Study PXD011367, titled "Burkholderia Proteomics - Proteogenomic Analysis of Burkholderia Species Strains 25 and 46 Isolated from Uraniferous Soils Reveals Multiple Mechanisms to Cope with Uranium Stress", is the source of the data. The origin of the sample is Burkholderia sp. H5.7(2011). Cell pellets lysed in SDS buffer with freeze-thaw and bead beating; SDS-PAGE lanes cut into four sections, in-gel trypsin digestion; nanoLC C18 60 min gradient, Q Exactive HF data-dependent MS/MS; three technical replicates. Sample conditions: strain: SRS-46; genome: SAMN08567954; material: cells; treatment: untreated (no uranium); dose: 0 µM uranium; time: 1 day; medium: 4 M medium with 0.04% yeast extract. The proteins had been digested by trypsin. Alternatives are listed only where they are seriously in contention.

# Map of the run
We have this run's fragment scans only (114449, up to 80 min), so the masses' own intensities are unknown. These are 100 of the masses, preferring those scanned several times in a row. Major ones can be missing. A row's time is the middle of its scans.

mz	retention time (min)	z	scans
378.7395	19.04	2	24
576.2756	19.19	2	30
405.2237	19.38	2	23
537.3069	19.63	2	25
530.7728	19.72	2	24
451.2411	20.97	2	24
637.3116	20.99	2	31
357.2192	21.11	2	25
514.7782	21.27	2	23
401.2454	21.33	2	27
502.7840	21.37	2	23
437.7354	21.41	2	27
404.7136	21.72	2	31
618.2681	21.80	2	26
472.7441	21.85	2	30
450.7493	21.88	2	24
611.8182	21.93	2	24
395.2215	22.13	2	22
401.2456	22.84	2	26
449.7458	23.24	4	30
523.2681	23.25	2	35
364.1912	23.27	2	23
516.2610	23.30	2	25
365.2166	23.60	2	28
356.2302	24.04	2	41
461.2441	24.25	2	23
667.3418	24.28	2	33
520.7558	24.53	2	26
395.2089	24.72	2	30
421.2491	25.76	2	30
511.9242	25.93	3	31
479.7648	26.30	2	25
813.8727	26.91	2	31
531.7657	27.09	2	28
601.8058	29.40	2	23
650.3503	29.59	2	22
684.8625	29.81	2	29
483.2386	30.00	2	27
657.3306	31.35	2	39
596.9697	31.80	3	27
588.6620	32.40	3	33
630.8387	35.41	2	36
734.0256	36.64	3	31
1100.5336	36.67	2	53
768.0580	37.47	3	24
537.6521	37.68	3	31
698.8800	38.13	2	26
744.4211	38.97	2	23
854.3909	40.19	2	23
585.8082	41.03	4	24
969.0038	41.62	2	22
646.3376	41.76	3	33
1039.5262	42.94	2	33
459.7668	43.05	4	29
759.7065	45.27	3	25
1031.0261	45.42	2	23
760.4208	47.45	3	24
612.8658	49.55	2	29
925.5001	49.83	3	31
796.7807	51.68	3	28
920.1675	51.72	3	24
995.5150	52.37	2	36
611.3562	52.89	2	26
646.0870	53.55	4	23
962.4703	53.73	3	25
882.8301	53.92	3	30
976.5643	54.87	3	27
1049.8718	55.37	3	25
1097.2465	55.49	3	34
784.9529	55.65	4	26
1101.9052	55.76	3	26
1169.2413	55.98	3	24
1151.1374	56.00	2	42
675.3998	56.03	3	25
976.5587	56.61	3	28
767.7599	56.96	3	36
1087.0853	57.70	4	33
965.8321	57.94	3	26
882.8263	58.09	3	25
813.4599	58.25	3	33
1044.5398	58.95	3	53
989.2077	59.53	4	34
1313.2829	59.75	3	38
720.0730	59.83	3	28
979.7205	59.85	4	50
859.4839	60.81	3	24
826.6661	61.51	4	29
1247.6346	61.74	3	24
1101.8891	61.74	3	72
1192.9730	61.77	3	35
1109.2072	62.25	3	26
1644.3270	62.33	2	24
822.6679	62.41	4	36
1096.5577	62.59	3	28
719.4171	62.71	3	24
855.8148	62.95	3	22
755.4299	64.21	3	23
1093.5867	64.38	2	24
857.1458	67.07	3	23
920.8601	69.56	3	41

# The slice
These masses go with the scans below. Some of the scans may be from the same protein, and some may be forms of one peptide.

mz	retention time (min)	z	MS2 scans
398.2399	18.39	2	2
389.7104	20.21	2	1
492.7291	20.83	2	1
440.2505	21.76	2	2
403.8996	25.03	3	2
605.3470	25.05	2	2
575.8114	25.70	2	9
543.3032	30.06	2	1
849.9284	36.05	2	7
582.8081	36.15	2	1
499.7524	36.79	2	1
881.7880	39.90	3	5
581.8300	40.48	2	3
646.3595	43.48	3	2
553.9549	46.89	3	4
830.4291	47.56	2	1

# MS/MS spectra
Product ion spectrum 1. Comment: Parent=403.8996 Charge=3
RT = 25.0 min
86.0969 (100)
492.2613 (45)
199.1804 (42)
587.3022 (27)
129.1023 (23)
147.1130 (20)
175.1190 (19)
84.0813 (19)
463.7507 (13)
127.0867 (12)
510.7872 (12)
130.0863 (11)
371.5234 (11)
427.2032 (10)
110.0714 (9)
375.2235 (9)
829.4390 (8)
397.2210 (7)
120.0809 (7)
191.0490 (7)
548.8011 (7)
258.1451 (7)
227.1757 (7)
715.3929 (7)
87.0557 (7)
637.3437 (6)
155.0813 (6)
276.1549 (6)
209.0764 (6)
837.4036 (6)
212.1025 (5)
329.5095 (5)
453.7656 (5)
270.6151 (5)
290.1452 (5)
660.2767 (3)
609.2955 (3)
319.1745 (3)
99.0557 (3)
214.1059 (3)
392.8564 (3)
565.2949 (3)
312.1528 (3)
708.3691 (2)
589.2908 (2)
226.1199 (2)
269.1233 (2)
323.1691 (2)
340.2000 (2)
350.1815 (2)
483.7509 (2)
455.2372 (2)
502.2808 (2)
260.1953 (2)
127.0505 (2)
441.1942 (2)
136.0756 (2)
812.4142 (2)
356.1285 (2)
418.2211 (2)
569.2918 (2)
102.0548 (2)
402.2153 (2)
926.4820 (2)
Peptide candidates:
1) LLGPNKPDVEK 99%
Protein: NADH-quinone oxidoreductase subunit A (ndhC, A0A081V3I0, Burkholderia cepacia)
Ion assignments:
* 147.1130 = y1
* 276.1549 = y2
* 375.2235 = y3
* 587.3022 = y5
* 715.3929 = y6
* 829.4390 = y7
* 926.4820 = y8
* 463.7507 = y8 2+
* 492.2613 = y9 2+
* 548.8011 = y10 2+
* 227.1757 = b2
* 129.1023 = y1-H2O
* 130.0863 = y1-NH3
* 258.1451 = y2-H2O
* 569.2918 = y5-H2O
* 812.4142 = y7-NH3
* 455.2372 = y8-NH3 2+
* 483.7509 = y9-NH3 2+
* 199.1804 = a2
* 127.0867 = GP-CO internal
* 155.0813 = GP internal
* 212.1025 = PN internal
* 269.1233 = GPN internal
* 312.1528 = PDV internal
* 340.2000 = PNK internal
* 397.2210 = GPNK internal
* 441.1942 = PDVE internal
* 84.0813 = K-NH3 immonium
* 86.0969 = L/I immonium
* 87.0557 = N immonium
* 102.0548 = E immonium

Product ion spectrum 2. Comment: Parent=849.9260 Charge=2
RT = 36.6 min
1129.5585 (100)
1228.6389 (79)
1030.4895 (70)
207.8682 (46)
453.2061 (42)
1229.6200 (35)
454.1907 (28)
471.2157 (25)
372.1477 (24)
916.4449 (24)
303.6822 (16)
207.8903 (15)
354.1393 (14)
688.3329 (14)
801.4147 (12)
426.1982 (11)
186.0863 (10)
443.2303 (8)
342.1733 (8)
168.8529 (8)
Peptide candidates:
1) EGANVVVNDLNGAAAER 90%
Protein: SDR family oxidoreductase (JAO13_19170, A0A8E1S484, Burkholderia cepacia)
Ion assignments:
* 688.3329 = y7
* 801.4147 = y8
* 916.4449 = y9
* 1030.4895 = y10
* 1129.5585 = y11
* 1228.6389 = y12
* 372.1477 = b4
* 471.2157 = b5
* 354.1393 = b4-H2O
* 453.2061 = b5-H2O
* 454.1907 = b5-NH3
* 186.0863 = AN internal
* 342.1733 = GANV internal

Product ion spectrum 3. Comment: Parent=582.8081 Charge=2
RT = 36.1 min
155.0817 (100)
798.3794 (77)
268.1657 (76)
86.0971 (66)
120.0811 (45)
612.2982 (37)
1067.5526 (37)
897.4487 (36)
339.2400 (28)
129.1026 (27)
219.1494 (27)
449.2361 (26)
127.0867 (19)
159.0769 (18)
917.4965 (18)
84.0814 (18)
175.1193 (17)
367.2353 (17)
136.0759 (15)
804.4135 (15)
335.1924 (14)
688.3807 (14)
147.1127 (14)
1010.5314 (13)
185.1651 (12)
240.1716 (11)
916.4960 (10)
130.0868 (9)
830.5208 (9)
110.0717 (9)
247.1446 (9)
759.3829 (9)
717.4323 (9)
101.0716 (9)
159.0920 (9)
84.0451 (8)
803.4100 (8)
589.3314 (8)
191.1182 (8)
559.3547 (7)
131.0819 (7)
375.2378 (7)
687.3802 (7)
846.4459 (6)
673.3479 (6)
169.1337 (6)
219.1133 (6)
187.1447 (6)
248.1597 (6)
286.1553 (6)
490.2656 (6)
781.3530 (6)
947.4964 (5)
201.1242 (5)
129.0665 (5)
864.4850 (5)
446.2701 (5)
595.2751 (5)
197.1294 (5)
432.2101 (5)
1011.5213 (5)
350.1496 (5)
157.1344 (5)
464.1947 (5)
Peptide candidates:
1) PGLVWYNSTK 99%
Protein: SDR family oxidoreductase (JAO13_19170, A0A8E1S484, Burkholderia cepacia)
Ion assignments:
* 147.1127 = y1
* 248.1597 = y2
* 335.1924 = y3
* 449.2361 = y4
* 612.2982 = y5
* 798.3794 = y6
* 897.4487 = y7
* 1010.5314 = y8
* 1067.5526 = y9
* 155.0817 = b2
* 268.1657 = b3
* 367.2353 = b4
* 129.1026 = y1-H2O
* 130.0868 = y1-NH3
* 432.2101 = y4-NH3
* 595.2751 = y5-NH3
* 781.3530 = y6-NH3
* 127.0867 = a2
* 240.1716 = a3
* 339.2400 = a4
* 286.1553 = VW internal
* 350.1496 = WY internal
* 464.1947 = WYN internal
* 84.0814 = K-NH3 immonium
* 86.0971 = L/I immonium
* 136.0759 = Y immonium
* 159.0920 = W immonium

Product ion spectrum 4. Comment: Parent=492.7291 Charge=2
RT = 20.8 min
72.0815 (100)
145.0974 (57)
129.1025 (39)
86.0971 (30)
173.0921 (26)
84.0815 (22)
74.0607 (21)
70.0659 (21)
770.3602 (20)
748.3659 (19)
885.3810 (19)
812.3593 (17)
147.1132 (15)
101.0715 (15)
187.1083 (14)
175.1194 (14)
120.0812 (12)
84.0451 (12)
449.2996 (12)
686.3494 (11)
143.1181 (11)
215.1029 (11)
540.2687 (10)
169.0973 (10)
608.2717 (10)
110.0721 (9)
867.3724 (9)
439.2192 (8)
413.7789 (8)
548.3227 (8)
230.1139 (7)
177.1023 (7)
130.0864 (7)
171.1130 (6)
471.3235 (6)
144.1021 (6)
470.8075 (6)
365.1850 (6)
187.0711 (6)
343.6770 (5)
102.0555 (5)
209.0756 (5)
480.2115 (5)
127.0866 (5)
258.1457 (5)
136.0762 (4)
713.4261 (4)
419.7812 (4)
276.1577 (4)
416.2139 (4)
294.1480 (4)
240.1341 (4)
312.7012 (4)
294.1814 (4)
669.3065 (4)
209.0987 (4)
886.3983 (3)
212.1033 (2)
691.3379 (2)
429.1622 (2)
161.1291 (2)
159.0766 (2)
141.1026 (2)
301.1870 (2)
Peptide candidates:
1) TAGFQDAM[Oxidation]K 99%
Protein: Sugar ABC transporter substrate-binding protein (DF015_11050, A0AB74DDQ6, Burkholderia ubonensis)
Ion assignments:
* 147.1132 = y1
* 294.1480 = y2
* 365.1850 = y3
* 480.2115 = y4
* 608.2717 = y5
* 812.3593 = y7
* 173.0921 = b2
* 230.1139 = b3
* 129.1025 = y1-H2O
* 130.0864 = y1-NH3
* 301.1870 = y3-CH4SO
* 416.2139 = y4-CH4SO
* 691.3379 = y6-CH4SO
* 748.3659 = y7-CH4SO
* 212.1033 = b3-H2O
* 74.0607 = a1
* 145.0974 = a2
* 84.0451 = Q-NH3 immonium
* 84.0815 = K-NH3 immonium
* 101.0715 = Q immonium
* 120.0812 = F immonium

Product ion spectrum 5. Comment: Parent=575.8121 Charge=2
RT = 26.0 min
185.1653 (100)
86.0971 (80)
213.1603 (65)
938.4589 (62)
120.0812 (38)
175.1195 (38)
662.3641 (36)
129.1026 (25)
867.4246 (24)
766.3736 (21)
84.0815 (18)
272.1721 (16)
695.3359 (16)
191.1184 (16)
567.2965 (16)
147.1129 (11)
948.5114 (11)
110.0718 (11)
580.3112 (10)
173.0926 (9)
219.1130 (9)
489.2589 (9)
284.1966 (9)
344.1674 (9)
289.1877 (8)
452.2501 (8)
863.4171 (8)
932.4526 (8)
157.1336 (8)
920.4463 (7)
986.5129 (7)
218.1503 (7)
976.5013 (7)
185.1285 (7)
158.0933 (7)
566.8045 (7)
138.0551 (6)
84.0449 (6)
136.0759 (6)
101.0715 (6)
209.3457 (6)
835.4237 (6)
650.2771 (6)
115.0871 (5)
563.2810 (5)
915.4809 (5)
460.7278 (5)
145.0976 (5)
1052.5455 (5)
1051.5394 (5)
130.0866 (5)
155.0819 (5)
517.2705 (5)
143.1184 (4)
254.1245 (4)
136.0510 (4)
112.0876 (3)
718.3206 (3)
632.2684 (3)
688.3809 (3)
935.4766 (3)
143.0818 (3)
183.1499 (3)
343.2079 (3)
Peptide candidates:
1) VLATADQYAAK 99%
Protein: Sugar ABC transporter substrate-binding protein (DF015_11050, A0AB74DDQ6, Burkholderia ubonensis)
Ion assignments:
* 147.1129 = y1
* 218.1503 = y2
* 289.1877 = y3
* 452.2501 = y4
* 580.3112 = y5
* 695.3359 = y6
* 766.3736 = y7
* 867.4246 = y8
* 938.4589 = y9
* 1051.5394 = y10
* 213.1603 = b2
* 284.1966 = b3
* 129.1026 = y1-H2O
* 130.0866 = y1-NH3
* 563.2810 = y5-NH3
* 920.4463 = y9-H2O
* 460.7278 = y9-H2O 2+
* 517.2705 = y10-H2O 2+
* 185.1653 = a2
* 566.8045 = parent-H2O 2+
* 567.2965 = parent-NH3 2+
* 115.0871 = AA-CO internal
* 143.0818 = AA internal
* 145.0976 = AT-CO internal
* 155.0819 = AT-H2O internal
* 157.1336 = LA-CO internal
* 173.0926 = AT internal
* 185.1285 = LA internal
* 84.0449 = Q-NH3 immonium
* 84.0815 = K-NH3 immonium
* 86.0971 = L/I immonium
* 101.0715 = Q immonium
* 136.0759 = Y immonium
* 1052.5455 = y10 isotope
Probable co-eluting peptide: FANRPGGYLR (2+, m/z 575.81): y1 175.1195, b2 219.1130, b4 489.2589, y6 662.3641, b8 863.4171, b9 976.5013

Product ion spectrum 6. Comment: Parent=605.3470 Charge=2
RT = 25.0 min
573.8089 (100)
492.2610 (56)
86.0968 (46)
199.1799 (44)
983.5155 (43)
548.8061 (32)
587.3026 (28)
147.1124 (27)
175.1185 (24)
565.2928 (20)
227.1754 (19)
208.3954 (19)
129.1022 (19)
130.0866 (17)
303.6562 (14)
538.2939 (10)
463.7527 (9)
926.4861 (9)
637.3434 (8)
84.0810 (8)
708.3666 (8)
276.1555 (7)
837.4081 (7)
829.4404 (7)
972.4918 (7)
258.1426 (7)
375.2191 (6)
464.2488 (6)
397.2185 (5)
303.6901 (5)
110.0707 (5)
Same neutral mass as scan 1, in a different charge state and at about the same time. Shared peaks include that scan's y2, y3, y5, y7, y8, y8 2+, y9 2+ and y10 2+.
Peptide candidates:
1) LLGPNKPDVEK 99%
Protein: NADH-quinone oxidoreductase subunit A (ndhC, A0A081V3I0, Burkholderia cepacia)
Ion assignments:
* 147.1124 = y1
* 276.1555 = y2
* 375.2191 = y3
* 587.3026 = y5
* 829.4404 = y7
* 926.4861 = y8
* 463.7527 = y8 2+
* 983.5155 = y9
* 492.2610 = y9 2+
* 548.8061 = y10 2+
* 227.1754 = b2
* 129.1022 = y1-H2O
* 130.0866 = y1-NH3
* 258.1426 = y2-H2O
* 199.1799 = a2
* 397.2185 = GPNK internal
* 84.0810 = K-NH3 immonium
* 86.0968 = L/I immonium

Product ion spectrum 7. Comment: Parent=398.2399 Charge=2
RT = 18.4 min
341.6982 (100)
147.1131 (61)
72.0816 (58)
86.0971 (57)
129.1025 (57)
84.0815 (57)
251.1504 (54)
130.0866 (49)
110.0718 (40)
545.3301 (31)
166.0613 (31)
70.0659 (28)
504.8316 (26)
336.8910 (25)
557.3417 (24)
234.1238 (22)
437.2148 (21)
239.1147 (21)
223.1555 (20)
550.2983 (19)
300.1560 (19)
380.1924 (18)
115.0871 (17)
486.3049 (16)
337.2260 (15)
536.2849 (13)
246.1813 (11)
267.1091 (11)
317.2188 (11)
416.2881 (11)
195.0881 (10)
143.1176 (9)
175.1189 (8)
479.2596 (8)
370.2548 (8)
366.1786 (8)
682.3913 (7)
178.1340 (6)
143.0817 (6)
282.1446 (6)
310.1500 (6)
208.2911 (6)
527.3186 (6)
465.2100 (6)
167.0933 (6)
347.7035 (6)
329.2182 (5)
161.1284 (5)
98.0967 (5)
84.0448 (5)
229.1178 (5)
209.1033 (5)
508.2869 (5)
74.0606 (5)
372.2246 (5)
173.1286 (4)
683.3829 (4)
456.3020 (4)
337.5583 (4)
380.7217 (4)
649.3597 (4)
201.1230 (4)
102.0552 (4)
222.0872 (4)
Peptide candidates:
1) LHEVAVK 99%
Protein: PspA/IM30 family protein (BGV66_03920, A0ABD6Q978, Burkholderia ubonensis)
Ion assignments:
* 147.1131 = y1
* 246.1813 = y2
* 317.2188 = y3
* 416.2881 = y4
* 545.3301 = y5
* 682.3913 = y6
* 341.6982 = y6 2+
* 251.1504 = b2
* 380.1924 = b3
* 479.2596 = b4
* 550.2983 = b5
* 129.1025 = y1-H2O
* 130.0866 = y1-NH3
* 527.3186 = y5-H2O
* 223.1555 = a2
* 201.1230 = EV-CO internal
* 229.1178 = EV internal
* 239.1147 = HE-CO internal
* 267.1091 = HE internal
* 282.1446 = EVA-H2O internal
* 300.1560 = EVA internal
* 366.1786 = HEV internal
* 437.2148 = HEVA internal
* 72.0816 = V immonium
* 84.0448 = E-H2O immonium
* 84.0815 = K-NH3 immonium
* 86.0971 = L/I immonium
* 102.0552 = E immonium
* 110.0718 = H immonium

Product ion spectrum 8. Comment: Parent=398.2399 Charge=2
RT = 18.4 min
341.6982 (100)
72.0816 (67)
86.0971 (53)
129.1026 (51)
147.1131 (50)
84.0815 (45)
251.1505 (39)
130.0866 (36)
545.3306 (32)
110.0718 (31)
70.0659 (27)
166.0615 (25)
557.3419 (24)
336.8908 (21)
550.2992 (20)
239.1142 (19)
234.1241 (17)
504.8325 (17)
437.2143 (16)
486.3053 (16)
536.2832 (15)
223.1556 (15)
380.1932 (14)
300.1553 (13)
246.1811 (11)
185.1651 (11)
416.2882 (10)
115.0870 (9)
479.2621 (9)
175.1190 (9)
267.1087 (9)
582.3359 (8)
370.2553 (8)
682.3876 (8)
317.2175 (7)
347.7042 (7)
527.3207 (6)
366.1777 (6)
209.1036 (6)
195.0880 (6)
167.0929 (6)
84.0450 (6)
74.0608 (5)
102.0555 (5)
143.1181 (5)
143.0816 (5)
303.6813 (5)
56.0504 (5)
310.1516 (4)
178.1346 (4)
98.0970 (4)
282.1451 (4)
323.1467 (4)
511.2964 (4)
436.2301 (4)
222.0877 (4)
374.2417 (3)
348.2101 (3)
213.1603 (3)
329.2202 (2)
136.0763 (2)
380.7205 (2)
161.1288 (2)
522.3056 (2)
The same precursor as scan 7 and at about the same time. Shared peaks include that scan's b5, y1, y2, y3, y4, y5, y6 and y6 2+.
Peptide candidates:
1) LHEVAVK 99%
Protein: PspA/IM30 family protein (BGV66_03920, A0ABD6Q978, Burkholderia ubonensis)
Ion assignments:
* 147.1131 = y1
* 246.1811 = y2
* 317.2175 = y3
* 416.2882 = y4
* 545.3306 = y5
* 682.3876 = y6
* 341.6982 = y6 2+
* 251.1505 = b2
* 380.1932 = b3
* 479.2621 = b4
* 550.2992 = b5
* 129.1026 = y1-H2O
* 130.0866 = y1-NH3
* 527.3207 = y5-H2O
* 223.1556 = a2
* 522.3056 = a5
* 239.1142 = HE-CO internal
* 267.1087 = HE internal
* 282.1451 = EVA-H2O internal
* 300.1553 = EVA internal
* 366.1777 = HEV internal
* 437.2143 = HEVA internal
* 72.0816 = V immonium
* 84.0450 = E-H2O immonium
* 84.0815 = K-NH3 immonium
* 86.0971 = L/I immonium
* 102.0555 = E immonium
* 110.0718 = H immonium

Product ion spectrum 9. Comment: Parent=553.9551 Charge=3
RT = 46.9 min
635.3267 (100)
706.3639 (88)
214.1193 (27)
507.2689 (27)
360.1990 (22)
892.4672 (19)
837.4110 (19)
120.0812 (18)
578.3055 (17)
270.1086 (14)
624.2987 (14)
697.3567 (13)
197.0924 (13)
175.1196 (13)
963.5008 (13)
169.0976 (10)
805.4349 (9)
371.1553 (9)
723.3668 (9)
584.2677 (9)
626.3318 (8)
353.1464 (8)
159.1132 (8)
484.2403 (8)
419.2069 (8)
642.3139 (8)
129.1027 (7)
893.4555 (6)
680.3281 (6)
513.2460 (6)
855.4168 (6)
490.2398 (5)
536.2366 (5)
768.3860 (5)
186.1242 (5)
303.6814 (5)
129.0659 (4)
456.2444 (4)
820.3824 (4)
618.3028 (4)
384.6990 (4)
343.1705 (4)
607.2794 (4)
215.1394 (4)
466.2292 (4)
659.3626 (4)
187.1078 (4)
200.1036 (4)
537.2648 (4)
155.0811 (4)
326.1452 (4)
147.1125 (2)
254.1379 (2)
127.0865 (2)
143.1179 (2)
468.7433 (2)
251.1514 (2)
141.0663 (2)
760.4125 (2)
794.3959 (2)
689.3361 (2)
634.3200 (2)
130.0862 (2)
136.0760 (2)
Peptide candidates:
1) VNPGDTLAGIAGAYGQR 90%
Protein: a variant or close relative of LysM domain protein (WT26_24470, A0A1B4PYU1, Burkholderia cepacia)
Ion assignments:
* 175.1196 = y1
* 360.1990 = y3
* 892.4672 = y9
* 963.5008 = y10
* 214.1193 = b2
* 584.2677 = b6
* 697.3567 = b7
* 768.3860 = b8
* 343.1705 = y3-NH3
* 197.0924 = b2-NH3
* 680.3281 = b7-NH3
* 186.1242 = a2
* 200.1036 = AGA internal
* 270.1086 = PGD internal
* 371.1553 = PGDT internal
* 484.2403 = PGDTL internal
* 136.0760 = Y immonium

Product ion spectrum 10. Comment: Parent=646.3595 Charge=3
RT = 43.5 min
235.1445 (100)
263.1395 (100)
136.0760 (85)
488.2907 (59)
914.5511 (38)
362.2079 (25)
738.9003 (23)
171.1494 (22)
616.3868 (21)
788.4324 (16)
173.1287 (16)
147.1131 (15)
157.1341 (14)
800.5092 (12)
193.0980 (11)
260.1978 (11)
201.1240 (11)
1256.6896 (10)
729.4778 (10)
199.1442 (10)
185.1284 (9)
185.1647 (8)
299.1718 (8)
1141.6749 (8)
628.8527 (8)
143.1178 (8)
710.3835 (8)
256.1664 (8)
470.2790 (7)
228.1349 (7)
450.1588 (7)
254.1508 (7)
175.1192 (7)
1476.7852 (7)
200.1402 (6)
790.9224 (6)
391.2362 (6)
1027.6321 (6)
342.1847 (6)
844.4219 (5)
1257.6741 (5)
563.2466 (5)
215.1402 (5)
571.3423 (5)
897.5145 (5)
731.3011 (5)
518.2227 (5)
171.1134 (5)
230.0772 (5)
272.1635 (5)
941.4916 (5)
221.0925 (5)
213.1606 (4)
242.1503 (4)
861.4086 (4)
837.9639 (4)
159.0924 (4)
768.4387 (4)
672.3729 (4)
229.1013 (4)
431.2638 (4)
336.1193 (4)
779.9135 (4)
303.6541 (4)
Peptide candidates:
1) VYVVGYDNINAIKPMLK 99%
Protein: Sugar ABC transporter substrate-binding protein (DF015_11050, A0AB74DDQ6, Burkholderia ubonensis)
Ion assignments:
* 147.1131 = y1
* 260.1978 = y2
* 391.2362 = y3
* 488.2907 = y4
* 616.3868 = y5
* 729.4778 = y6
* 800.5092 = y7
* 914.5511 = y8
* 1027.6321 = y9
* 1141.6749 = y10
* 571.3423 = y10 2+
* 1256.6896 = y11
* 628.8527 = y11 2+
* 710.3835 = y12 2+
* 1476.7852 = y13
* 738.9003 = y13 2+
* 788.4324 = y14 2+
* 837.9639 = y15 2+
* 263.1395 = b2
* 362.2079 = b3
* 470.2790 = y4-H2O
* 897.5145 = y8-NH3
* 779.9135 = y14-NH3 2+
* 235.1445 = a2
* 157.1341 = AI-CO internal
* 171.1494 = VV-CO internal
* 185.1284 = AI internal
* 193.0980 = GY-CO internal
* 199.1442 = VV internal
* 200.1402 = NI-CO internal
* 221.0925 = GY internal
* 228.1349 = NI internal
* 229.1013 = PM internal
* 230.0772 = DN internal
* 256.1664 = VVG internal
* 299.1718 = INA internal
* 336.1193 = GYD internal
* 342.1847 = PML internal
* 450.1588 = GYDN internal
* 136.0760 = Y immonium

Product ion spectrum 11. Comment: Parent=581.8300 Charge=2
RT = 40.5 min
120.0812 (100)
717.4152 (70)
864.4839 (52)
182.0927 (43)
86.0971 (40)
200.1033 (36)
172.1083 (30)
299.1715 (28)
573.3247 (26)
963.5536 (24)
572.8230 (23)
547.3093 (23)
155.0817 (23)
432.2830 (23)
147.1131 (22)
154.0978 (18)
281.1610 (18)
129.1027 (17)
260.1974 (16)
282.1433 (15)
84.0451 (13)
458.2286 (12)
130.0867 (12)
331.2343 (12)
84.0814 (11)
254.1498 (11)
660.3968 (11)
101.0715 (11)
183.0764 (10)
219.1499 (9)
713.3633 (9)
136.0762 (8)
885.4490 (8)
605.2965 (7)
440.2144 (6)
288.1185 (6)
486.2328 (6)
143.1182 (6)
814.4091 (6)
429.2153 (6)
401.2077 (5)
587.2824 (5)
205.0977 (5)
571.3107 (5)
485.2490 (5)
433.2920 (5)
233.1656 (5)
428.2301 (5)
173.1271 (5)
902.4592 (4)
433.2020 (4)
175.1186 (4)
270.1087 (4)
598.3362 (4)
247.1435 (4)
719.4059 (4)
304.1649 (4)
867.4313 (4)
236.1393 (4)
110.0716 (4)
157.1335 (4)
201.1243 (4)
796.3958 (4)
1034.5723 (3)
Peptide candidates:
1) QAVFGIDTALK 99%
Protein: Sugar ABC transporter substrate-binding protein (DF015_11050, A0AB74DDQ6, Burkholderia ubonensis)
Ion assignments:
* 147.1131 = y1
* 260.1974 = y2
* 331.2343 = y3
* 432.2830 = y4
* 547.3093 = y5
* 660.3968 = y6
* 717.4152 = y7
* 864.4839 = y8
* 963.5536 = y9
* 200.1033 = b2
* 299.1715 = b3
* 129.1027 = y1-H2O
* 130.0867 = y1-NH3
* 182.0927 = b2-H2O
* 183.0764 = b2-NH3
* 281.1610 = b3-H2O
* 282.1433 = b3-NH3
* 428.2301 = b4-H2O
* 429.2153 = b4-NH3
* 485.2490 = b5-H2O
* 486.2328 = b5-NH3
* 598.3362 = b6-H2O
* 713.3633 = b7-H2O
* 814.4091 = b8-H2O
* 885.4490 = b9-H2O
* 101.0715 = a1
* 172.1083 = a2
* 572.8230 = parent-H2O 2+
* 205.0977 = FG internal
* 219.1499 = VF-CO internal
* 247.1435 = VF internal
* 270.1087 = DTA-H2O internal
* 288.1185 = DTA internal
* 304.1649 = VFG internal
* 84.0451 = Q-NH3 immonium
* 84.0814 = K-NH3 immonium
* 86.0971 = L/I immonium
* 120.0812 = F immonium
* 573.3247 = parent-H2O 2+ isotope

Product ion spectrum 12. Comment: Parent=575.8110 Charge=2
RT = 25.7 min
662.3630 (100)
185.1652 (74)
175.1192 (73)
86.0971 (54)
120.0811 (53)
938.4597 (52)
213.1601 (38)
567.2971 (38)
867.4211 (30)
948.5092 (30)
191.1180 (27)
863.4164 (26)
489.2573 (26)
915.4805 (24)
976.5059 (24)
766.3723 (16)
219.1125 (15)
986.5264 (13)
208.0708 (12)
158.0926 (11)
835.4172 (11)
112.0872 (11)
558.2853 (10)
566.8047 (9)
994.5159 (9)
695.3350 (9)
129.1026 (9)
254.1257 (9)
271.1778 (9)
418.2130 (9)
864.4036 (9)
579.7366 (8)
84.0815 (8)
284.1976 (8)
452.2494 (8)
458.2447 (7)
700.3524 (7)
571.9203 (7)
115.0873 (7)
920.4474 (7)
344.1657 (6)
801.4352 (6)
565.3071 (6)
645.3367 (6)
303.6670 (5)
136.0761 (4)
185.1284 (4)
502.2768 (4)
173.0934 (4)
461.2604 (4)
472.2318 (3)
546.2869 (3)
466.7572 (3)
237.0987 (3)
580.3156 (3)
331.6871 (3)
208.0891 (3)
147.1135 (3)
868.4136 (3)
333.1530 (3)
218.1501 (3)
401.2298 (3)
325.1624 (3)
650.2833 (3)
Same precursor as scan 5 and at about the same time. Recurring here: that scan's y1, y2, y4, y5, y6, y7, y8 and y9.
Peptide candidates:
1) VLATADQYAAK 99%
Protein: Sugar ABC transporter substrate-binding protein (DF015_11050, A0AB74DDQ6, Burkholderia ubonensis)
Ion assignments:
* 147.1135 = y1
* 218.1501 = y2
* 452.2494 = y4
* 580.3156 = y5
* 695.3350 = y6
* 766.3723 = y7
* 867.4211 = y8
* 938.4597 = y9
* 213.1601 = b2
* 284.1976 = b3
* 129.1026 = y1-H2O
* 271.1778 = y3-H2O
* 920.4474 = y9-H2O
* 185.1652 = a2
* 566.8047 = parent-H2O 2+
* 567.2971 = parent-NH3 2+
* 84.0815 = K-NH3 immonium
* 86.0971 = L/I immonium
* 136.0761 = Y immonium
Probable co-eluting peptide: FANRPGGYLR (2+, m/z 575.81): y1 175.1192, b2 219.1125, b4 489.2573, y5 565.3071, y6 662.3630, b7 700.3524, b8 863.4164, b9 976.5059

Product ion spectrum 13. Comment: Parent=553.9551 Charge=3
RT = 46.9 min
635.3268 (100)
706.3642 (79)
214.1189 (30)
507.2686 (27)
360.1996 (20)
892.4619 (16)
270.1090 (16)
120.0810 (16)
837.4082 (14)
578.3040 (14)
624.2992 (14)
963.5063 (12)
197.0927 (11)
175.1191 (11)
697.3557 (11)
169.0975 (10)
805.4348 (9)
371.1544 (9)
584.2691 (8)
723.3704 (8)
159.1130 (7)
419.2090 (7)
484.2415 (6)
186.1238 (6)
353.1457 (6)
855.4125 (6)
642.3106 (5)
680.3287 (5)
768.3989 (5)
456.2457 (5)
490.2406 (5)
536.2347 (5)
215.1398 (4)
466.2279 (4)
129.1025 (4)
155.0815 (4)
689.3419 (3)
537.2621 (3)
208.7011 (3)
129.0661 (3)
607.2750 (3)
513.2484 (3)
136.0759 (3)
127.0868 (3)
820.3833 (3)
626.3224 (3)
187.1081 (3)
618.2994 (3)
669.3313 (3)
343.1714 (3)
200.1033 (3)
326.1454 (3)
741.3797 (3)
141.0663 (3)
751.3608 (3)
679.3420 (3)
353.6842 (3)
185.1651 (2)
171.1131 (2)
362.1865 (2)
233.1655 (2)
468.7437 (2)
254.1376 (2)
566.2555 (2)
Same precursor as scan 9 and at about the same time. Shared peaks include scan 9's b2, b6, b7, b8, y1, y3, y9 and y10.
Peptide candidates:
1) VNPGDTLAGIAGAYGQR 90%
Protein: a variant or close relative of LysM domain protein (WT26_24470, A0A1B4PYU1, Burkholderia cepacia)
Ion assignments:
* 175.1191 = y1
* 360.1996 = y3
* 892.4619 = y9
* 963.5063 = y10
* 214.1189 = b2
* 584.2691 = b6
* 697.3557 = b7
* 768.3989 = b8
* 343.1714 = y3-NH3
* 197.0927 = b2-NH3
* 566.2555 = b6-H2O
* 679.3420 = b7-H2O
* 680.3287 = b7-NH3
* 751.3608 = b8-NH3
* 186.1238 = a2
* 200.1033 = AGA internal
* 270.1090 = PGD internal
* 371.1544 = PGDT internal
* 484.2415 = PGDTL internal
* 136.0759 = Y immonium

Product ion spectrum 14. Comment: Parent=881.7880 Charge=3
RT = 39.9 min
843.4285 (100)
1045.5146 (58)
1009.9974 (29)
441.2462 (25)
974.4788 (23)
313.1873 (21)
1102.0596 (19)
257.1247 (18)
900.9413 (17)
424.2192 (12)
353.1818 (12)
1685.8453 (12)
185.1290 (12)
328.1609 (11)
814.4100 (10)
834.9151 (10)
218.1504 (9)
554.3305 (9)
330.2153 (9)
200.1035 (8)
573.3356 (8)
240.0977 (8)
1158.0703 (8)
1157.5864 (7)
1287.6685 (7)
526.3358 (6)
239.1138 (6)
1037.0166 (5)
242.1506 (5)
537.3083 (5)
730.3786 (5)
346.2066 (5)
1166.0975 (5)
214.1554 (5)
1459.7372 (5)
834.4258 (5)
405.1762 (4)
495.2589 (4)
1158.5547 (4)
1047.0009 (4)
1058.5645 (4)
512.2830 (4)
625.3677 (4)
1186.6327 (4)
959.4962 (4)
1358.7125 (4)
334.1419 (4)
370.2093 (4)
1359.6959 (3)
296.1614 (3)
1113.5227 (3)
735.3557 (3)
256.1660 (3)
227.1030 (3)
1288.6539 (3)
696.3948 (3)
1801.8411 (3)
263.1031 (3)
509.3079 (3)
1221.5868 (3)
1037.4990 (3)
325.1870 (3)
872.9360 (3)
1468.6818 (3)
Peptide candidates:
1) LAQQIAAFDPETATQVDRDNLQAK 99%
Protein: PspA/IM30 family protein (BGV66_03920, A0ABD6Q978, Burkholderia ubonensis)
Ion assignments:
* 218.1504 = y2
* 346.2066 = y3
* 573.3356 = y5
* 959.4962 = y8
* 1058.5645 = y9
* 1186.6327 = y10
* 1287.6685 = y11
* 1358.7125 = y12
* 1459.7372 = y13
* 730.3786 = y13 2+
* 1685.8453 = y15
* 843.4285 = y15 2+
* 900.9413 = y16 2+
* 974.4788 = y17 2+
* 1009.9974 = y18 2+
* 1045.5146 = y19 2+
* 1102.0596 = y20 2+
* 1166.0975 = y21 2+
* 185.1290 = b2
* 313.1873 = b3
* 441.2462 = b4
* 554.3305 = b5
* 625.3677 = b6
* 696.3948 = b7
* 834.4258 = y15-H2O 2+
* 834.9151 = y15-NH3 2+
* 1157.5864 = y21-NH3 2+
* 1221.5868 = y22-NH3 2+
* 296.1614 = b3-NH3
* 424.2192 = b4-NH3
* 537.3083 = b5-NH3
* 526.3358 = a5
* 200.1035 = AQ internal
* 214.1554 = QI-CO internal
* 227.1030 = PE internal
* 242.1506 = QI internal
* 256.1660 = IAA internal
* 257.1247 = QQ internal
* 263.1031 = FD internal
* 328.1609 = AQQ internal
* 334.1419 = AFD internal
* 370.2093 = QQI internal
* 405.1762 = AAFD internal

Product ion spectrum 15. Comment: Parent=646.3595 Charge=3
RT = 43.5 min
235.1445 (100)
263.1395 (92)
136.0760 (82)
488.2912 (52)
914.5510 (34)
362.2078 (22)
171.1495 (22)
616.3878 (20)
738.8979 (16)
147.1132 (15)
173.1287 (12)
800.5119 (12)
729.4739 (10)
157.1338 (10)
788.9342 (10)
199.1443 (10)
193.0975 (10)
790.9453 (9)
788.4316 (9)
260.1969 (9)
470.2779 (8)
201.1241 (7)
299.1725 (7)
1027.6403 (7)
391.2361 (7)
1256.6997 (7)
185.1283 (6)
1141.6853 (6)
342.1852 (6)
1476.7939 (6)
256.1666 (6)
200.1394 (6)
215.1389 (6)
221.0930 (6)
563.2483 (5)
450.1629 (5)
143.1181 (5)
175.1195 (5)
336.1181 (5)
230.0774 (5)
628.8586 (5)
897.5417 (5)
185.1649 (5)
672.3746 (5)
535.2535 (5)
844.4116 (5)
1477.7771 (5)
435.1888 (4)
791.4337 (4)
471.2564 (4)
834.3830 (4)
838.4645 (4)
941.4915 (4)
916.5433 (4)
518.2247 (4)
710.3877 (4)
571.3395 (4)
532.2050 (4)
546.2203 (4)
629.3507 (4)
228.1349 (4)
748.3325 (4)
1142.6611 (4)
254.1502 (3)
The same precursor as scan 10 and at about the same time. The peaks in common include that scan's y10, y10 2+, y11, y11 2+, y12 2+, y13, y13 2+ and y14 2+.
Peptide candidates:
1) VYVVGYDNINAIKPMLK 99%
Protein: Sugar ABC transporter substrate-binding protein (DF015_11050, A0AB74DDQ6, Burkholderia ubonensis)
Ion assignments:
* 147.1132 = y1
* 260.1969 = y2
* 391.2361 = y3
* 488.2912 = y4
* 616.3878 = y5
* 729.4739 = y6
* 800.5119 = y7
* 914.5510 = y8
* 1027.6403 = y9
* 1141.6853 = y10
* 571.3395 = y10 2+
* 1256.6997 = y11
* 628.8586 = y11 2+
* 710.3877 = y12 2+
* 1476.7939 = y13
* 738.8979 = y13 2+
* 788.4316 = y14 2+
* 263.1395 = b2
* 362.2078 = b3
* 470.2779 = y4-H2O
* 235.1445 = a2
* 157.1338 = AI-CO internal
* 171.1495 = VV-CO internal
* 185.1283 = AI internal
* 193.0975 = GY-CO internal
* 199.1443 = VV internal
* 200.1394 = NI-CO internal
* 221.0930 = GY internal
* 228.1349 = NI internal
* 230.0774 = DN internal
* 256.1666 = VVG internal
* 299.1725 = INA internal
* 336.1181 = GYD internal
* 342.1852 = PML internal
* 435.1888 = VGYD internal
* 450.1629 = GYDN internal
* 136.0760 = Y immonium
* 788.9342 = y14 2+ isotope

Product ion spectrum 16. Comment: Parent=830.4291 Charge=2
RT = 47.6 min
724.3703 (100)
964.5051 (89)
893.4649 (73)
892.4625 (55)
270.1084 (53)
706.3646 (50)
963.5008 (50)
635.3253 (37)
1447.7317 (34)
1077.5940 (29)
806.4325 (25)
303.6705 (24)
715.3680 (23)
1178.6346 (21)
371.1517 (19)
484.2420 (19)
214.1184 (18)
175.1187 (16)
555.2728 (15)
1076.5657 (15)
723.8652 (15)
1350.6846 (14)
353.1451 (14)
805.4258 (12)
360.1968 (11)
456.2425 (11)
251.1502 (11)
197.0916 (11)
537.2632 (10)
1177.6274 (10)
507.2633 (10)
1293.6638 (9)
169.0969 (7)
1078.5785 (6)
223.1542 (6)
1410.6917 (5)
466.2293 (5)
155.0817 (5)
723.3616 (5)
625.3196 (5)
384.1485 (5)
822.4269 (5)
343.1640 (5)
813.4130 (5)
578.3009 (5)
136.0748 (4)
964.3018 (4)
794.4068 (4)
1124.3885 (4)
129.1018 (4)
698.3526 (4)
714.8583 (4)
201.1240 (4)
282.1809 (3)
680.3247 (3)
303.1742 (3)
Same neutral mass as scan 9, at another charge. The peaks in common include that scan's b2, y1, y3, y9 and y10.
Peptide candidates:
1) VNPGDTLAGIAGAYGQR 99%
Protein: a variant or close relative of LysM domain protein (WT26_24470, A0A1B4PYU1, Burkholderia cepacia)
Ion assignments:
* 175.1187 = y1
* 303.1742 = y2
* 360.1968 = y3
* 892.4625 = y9
* 963.5008 = y10
* 1076.5657 = y11
* 1177.6274 = y12
* 723.8652 = y15 2+
* 214.1184 = b2
* 714.8583 = y15-H2O 2+
* 715.3680 = y15-NH3 2+
* 197.0916 = b2-NH3
* 680.3247 = b7-NH3
* 270.1084 = PGD internal
* 371.1517 = PGDT internal
* 384.1485 = NPGD internal
* 484.2420 = PGDTL internal
* 555.2728 = PGDTLA internal
* 136.0748 = Y immonium

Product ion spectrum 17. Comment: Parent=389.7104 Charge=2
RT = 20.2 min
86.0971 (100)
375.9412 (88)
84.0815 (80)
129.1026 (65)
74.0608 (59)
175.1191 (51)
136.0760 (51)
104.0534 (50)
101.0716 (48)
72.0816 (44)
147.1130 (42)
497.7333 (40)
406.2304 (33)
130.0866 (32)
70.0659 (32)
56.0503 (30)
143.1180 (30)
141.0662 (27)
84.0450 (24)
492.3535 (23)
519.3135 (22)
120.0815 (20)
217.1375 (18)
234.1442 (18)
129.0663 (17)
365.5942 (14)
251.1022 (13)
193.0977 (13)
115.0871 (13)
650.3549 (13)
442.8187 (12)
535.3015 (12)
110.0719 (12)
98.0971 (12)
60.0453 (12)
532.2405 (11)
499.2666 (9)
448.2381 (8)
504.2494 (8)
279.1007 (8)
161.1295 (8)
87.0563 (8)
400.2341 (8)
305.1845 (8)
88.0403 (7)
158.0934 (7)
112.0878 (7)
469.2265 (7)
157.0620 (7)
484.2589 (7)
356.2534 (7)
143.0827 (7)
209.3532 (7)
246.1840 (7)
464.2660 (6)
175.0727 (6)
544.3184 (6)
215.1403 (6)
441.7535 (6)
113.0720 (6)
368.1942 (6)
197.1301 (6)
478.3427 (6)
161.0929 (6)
Peptide candidates:
1) GAMITASK 99%
Protein: SDR family oxidoreductase (JAO13_19170, A0A8E1S484, Burkholderia cepacia)
Ion assignments:
* 147.1130 = y1
* 234.1442 = y2
* 305.1845 = y3
* 406.2304 = y4
* 519.3135 = y5
* 650.3549 = y6
* 129.0663 = b2
* 129.1026 = y1-H2O
* 130.0866 = y1-NH3
* 101.0716 = a2
* 60.0453 = S immonium
* 74.0608 = T immonium
* 84.0815 = K-NH3 immonium
* 86.0971 = L/I immonium
* 104.0534 = M immonium

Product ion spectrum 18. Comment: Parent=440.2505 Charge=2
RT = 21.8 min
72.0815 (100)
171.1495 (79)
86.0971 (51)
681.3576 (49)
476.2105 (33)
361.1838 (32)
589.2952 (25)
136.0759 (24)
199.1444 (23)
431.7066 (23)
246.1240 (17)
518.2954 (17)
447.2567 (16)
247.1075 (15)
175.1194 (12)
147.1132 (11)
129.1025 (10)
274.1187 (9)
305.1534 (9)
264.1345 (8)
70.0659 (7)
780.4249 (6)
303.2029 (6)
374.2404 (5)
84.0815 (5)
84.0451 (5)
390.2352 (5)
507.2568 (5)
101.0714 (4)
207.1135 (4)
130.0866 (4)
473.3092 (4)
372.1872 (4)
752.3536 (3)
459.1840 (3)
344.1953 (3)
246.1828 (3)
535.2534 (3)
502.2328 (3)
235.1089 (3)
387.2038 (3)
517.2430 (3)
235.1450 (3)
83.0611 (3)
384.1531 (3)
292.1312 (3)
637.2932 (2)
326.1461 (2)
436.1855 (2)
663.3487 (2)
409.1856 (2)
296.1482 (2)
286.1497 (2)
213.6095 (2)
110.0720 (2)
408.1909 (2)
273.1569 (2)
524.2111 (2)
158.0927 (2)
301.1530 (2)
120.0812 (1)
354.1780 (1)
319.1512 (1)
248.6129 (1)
Peptide candidates:
1) VVYAGSGVK 99%
Protein: LysM domain protein (WT26_24470, A0A1B4PYU1, Burkholderia cepacia)
Ion assignments:
* 147.1132 = y1
* 246.1828 = y2
* 303.2029 = y3
* 390.2352 = y4
* 447.2567 = y5
* 518.2954 = y6
* 681.3576 = y7
* 780.4249 = y8
* 199.1444 = b2
* 129.1025 = y1-H2O
* 130.0866 = y1-NH3
* 663.3487 = y7-H2O
* 344.1953 = b3-H2O
* 171.1495 = a2
* 207.1135 = YA-CO internal
* 235.1089 = YA internal
* 292.1312 = YAG internal
* 301.1530 = GSGV internal
* 72.0815 = V immonium
* 84.0815 = K-NH3 immonium
* 136.0759 = Y immonium

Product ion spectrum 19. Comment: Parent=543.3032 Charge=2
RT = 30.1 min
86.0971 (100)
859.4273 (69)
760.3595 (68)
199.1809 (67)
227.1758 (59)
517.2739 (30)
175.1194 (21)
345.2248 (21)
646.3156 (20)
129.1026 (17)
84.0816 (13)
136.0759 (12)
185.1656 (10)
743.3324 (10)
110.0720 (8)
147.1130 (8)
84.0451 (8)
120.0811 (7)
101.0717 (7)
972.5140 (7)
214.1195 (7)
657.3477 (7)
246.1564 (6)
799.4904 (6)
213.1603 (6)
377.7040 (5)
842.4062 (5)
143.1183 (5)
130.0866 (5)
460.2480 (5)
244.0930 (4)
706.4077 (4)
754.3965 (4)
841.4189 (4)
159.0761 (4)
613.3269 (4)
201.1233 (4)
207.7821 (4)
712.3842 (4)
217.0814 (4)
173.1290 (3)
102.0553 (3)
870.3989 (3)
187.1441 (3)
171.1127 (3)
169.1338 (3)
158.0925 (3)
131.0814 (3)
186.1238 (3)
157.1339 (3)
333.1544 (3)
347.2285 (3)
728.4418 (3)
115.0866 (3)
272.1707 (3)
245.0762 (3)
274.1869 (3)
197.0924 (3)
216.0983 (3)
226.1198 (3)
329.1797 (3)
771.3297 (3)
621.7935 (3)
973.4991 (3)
Peptide candidates:
1) LLVNEGDAVR 99%
Protein: LysM domain protein (WT26_24470, A0A1B4PYU1, Burkholderia cepacia)
Ion assignments:
* 175.1194 = y1
* 274.1869 = y2
* 345.2248 = y3
* 460.2480 = y4
* 517.2739 = y5
* 646.3156 = y6
* 760.3595 = y7
* 859.4273 = y8
* 972.5140 = y9
* 227.1758 = b2
* 158.0925 = y1-NH3
* 743.3324 = y7-NH3
* 841.4189 = y8-H2O
* 842.4062 = y8-NH3
* 199.1809 = a2
* 143.1183 = AV-CO internal
* 171.1127 = AV internal
* 185.1656 = LV-CO internal
* 186.1238 = VN-CO internal
* 213.1603 = LV internal
* 214.1195 = VN internal
* 216.0983 = NE-CO internal
* 244.0930 = NE internal
* 84.0451 = E-H2O immonium
* 86.0971 = L/I immonium
* 102.0553 = E immonium

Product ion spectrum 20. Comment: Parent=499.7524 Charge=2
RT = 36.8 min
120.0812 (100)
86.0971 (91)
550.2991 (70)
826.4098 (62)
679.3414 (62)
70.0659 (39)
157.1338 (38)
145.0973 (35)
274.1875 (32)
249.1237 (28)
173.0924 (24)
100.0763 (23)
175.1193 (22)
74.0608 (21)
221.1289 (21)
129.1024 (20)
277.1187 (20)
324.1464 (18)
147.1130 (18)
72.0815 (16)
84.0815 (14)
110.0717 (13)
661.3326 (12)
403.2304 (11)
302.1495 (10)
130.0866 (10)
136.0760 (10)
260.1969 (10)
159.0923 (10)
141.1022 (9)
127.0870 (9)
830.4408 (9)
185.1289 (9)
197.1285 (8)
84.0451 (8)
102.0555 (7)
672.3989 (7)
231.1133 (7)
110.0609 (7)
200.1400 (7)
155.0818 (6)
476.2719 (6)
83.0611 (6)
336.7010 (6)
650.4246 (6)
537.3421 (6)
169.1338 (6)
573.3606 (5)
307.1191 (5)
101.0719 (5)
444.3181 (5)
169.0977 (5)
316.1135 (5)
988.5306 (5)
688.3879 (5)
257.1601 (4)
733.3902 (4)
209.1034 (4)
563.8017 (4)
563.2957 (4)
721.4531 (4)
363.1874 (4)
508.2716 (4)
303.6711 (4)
Peptide candidates:
1) ATFEFEVR 99%
Protein: LysM domain protein (WT26_24470, A0A1B4PYU1, Burkholderia cepacia)
Ion assignments:
* 175.1193 = y1
* 274.1875 = y2
* 403.2304 = y3
* 550.2991 = y4
* 679.3414 = y5
* 826.4098 = y6
* 173.0924 = b2
* 257.1601 = y2-NH3
* 661.3326 = y5-H2O
* 155.0818 = b2-H2O
* 302.1495 = b3-H2O
* 145.0973 = a2
* 221.1289 = TF-CO internal
* 231.1133 = TF-H2O internal
* 249.1237 = TF internal
* 277.1187 = FE internal
* 72.0815 = V immonium
* 74.0608 = T immonium
* 84.0451 = E-H2O immonium
* 102.0555 = E immonium
* 120.0812 = F immonium
Probable co-eluting peptide: ALWHAGATDEALLK (3+, m/z 499.27): y1 147.1130, b2 185.1289, y2 260.1969, y4 444.3181, y5 573.3606, y6 688.3879, y10 988.5306

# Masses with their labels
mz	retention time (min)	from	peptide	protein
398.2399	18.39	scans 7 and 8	LHEVAVK	PspA/IM30 family protein (A0ABD6Q978)
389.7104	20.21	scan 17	GAMITASK	SDR family oxidoreductase (A0A8E1S484)
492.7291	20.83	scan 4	TAGFQDAM[Oxidation]K	Sugar ABC transporter substrate-binding protein (A0AB74DDQ6)
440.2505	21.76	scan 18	VVYAGSGVK	LysM domain protein (A0A1B4PYU1)
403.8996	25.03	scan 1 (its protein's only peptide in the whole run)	LLGPNKPDVEK	ndhC (rests on one peptide)
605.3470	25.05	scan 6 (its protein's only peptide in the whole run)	LLGPNKPDVEK	ndhC (rests on one peptide)
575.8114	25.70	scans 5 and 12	VLATADQYAAK	Sugar ABC transporter substrate-binding protein (A0AB74DDQ6)
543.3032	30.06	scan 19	LLVNEGDAVR	LysM domain protein (A0A1B4PYU1)
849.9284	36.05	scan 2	EGANVVVNDLNGAAAER	SDR family oxidoreductase (A0A8E1S484)
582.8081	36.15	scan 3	PGLVWYNSTK	SDR family oxidoreductase (A0A8E1S484)
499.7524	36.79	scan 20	ATFEFEVR	LysM domain protein (A0A1B4PYU1)
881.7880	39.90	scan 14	LAQQIAAFDPETATQVDRDNLQAK	PspA/IM30 family protein (A0ABD6Q978)
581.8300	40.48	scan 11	QAVFGIDTALK	Sugar ABC transporter substrate-binding protein (A0AB74DDQ6)
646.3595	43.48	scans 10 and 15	VYVVGYDNINAIKPMLK	Sugar ABC transporter substrate-binding protein (A0AB74DDQ6)
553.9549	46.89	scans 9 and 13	VNPGDTLAGIAGAYGQR	a variant or close relative of LysM domain protein (A0A1B4PYU1)
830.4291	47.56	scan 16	VNPGDTLAGIAGAYGQR	a variant or close relative of LysM domain protein (A0A1B4PYU1)

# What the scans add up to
- Scans 2, 3 and 17: 3 peptides of SDR family oxidoreductase (JAO13_19170, A0A8E1S484, Burkholderia cepacia). These scans cover residues 28-44 and 150-167 of its 252 residues.
- Scans 4, 5, 10, 11, 12 and 15: 4 peptides of Sugar ABC transporter substrate-binding protein (DF015_11050, A0AB74DDQ6, Burkholderia ubonensis). These scans cover residues 183-191, 251-267 and 271-292 of its 316 residues.
- Scans 7, 8 and 14: 2 peptides of PspA/IM30 family protein (BGV66_03920, A0ABD6Q978, Burkholderia ubonensis). These scans cover residues 22-52 of its 250 residues.
- Scans 9, 13, 16, 18, 19 and 20: 4 peptides of LysM domain protein (WT26_24470, A0A1B4PYU1, Burkholderia cepacia) or of its close relatives.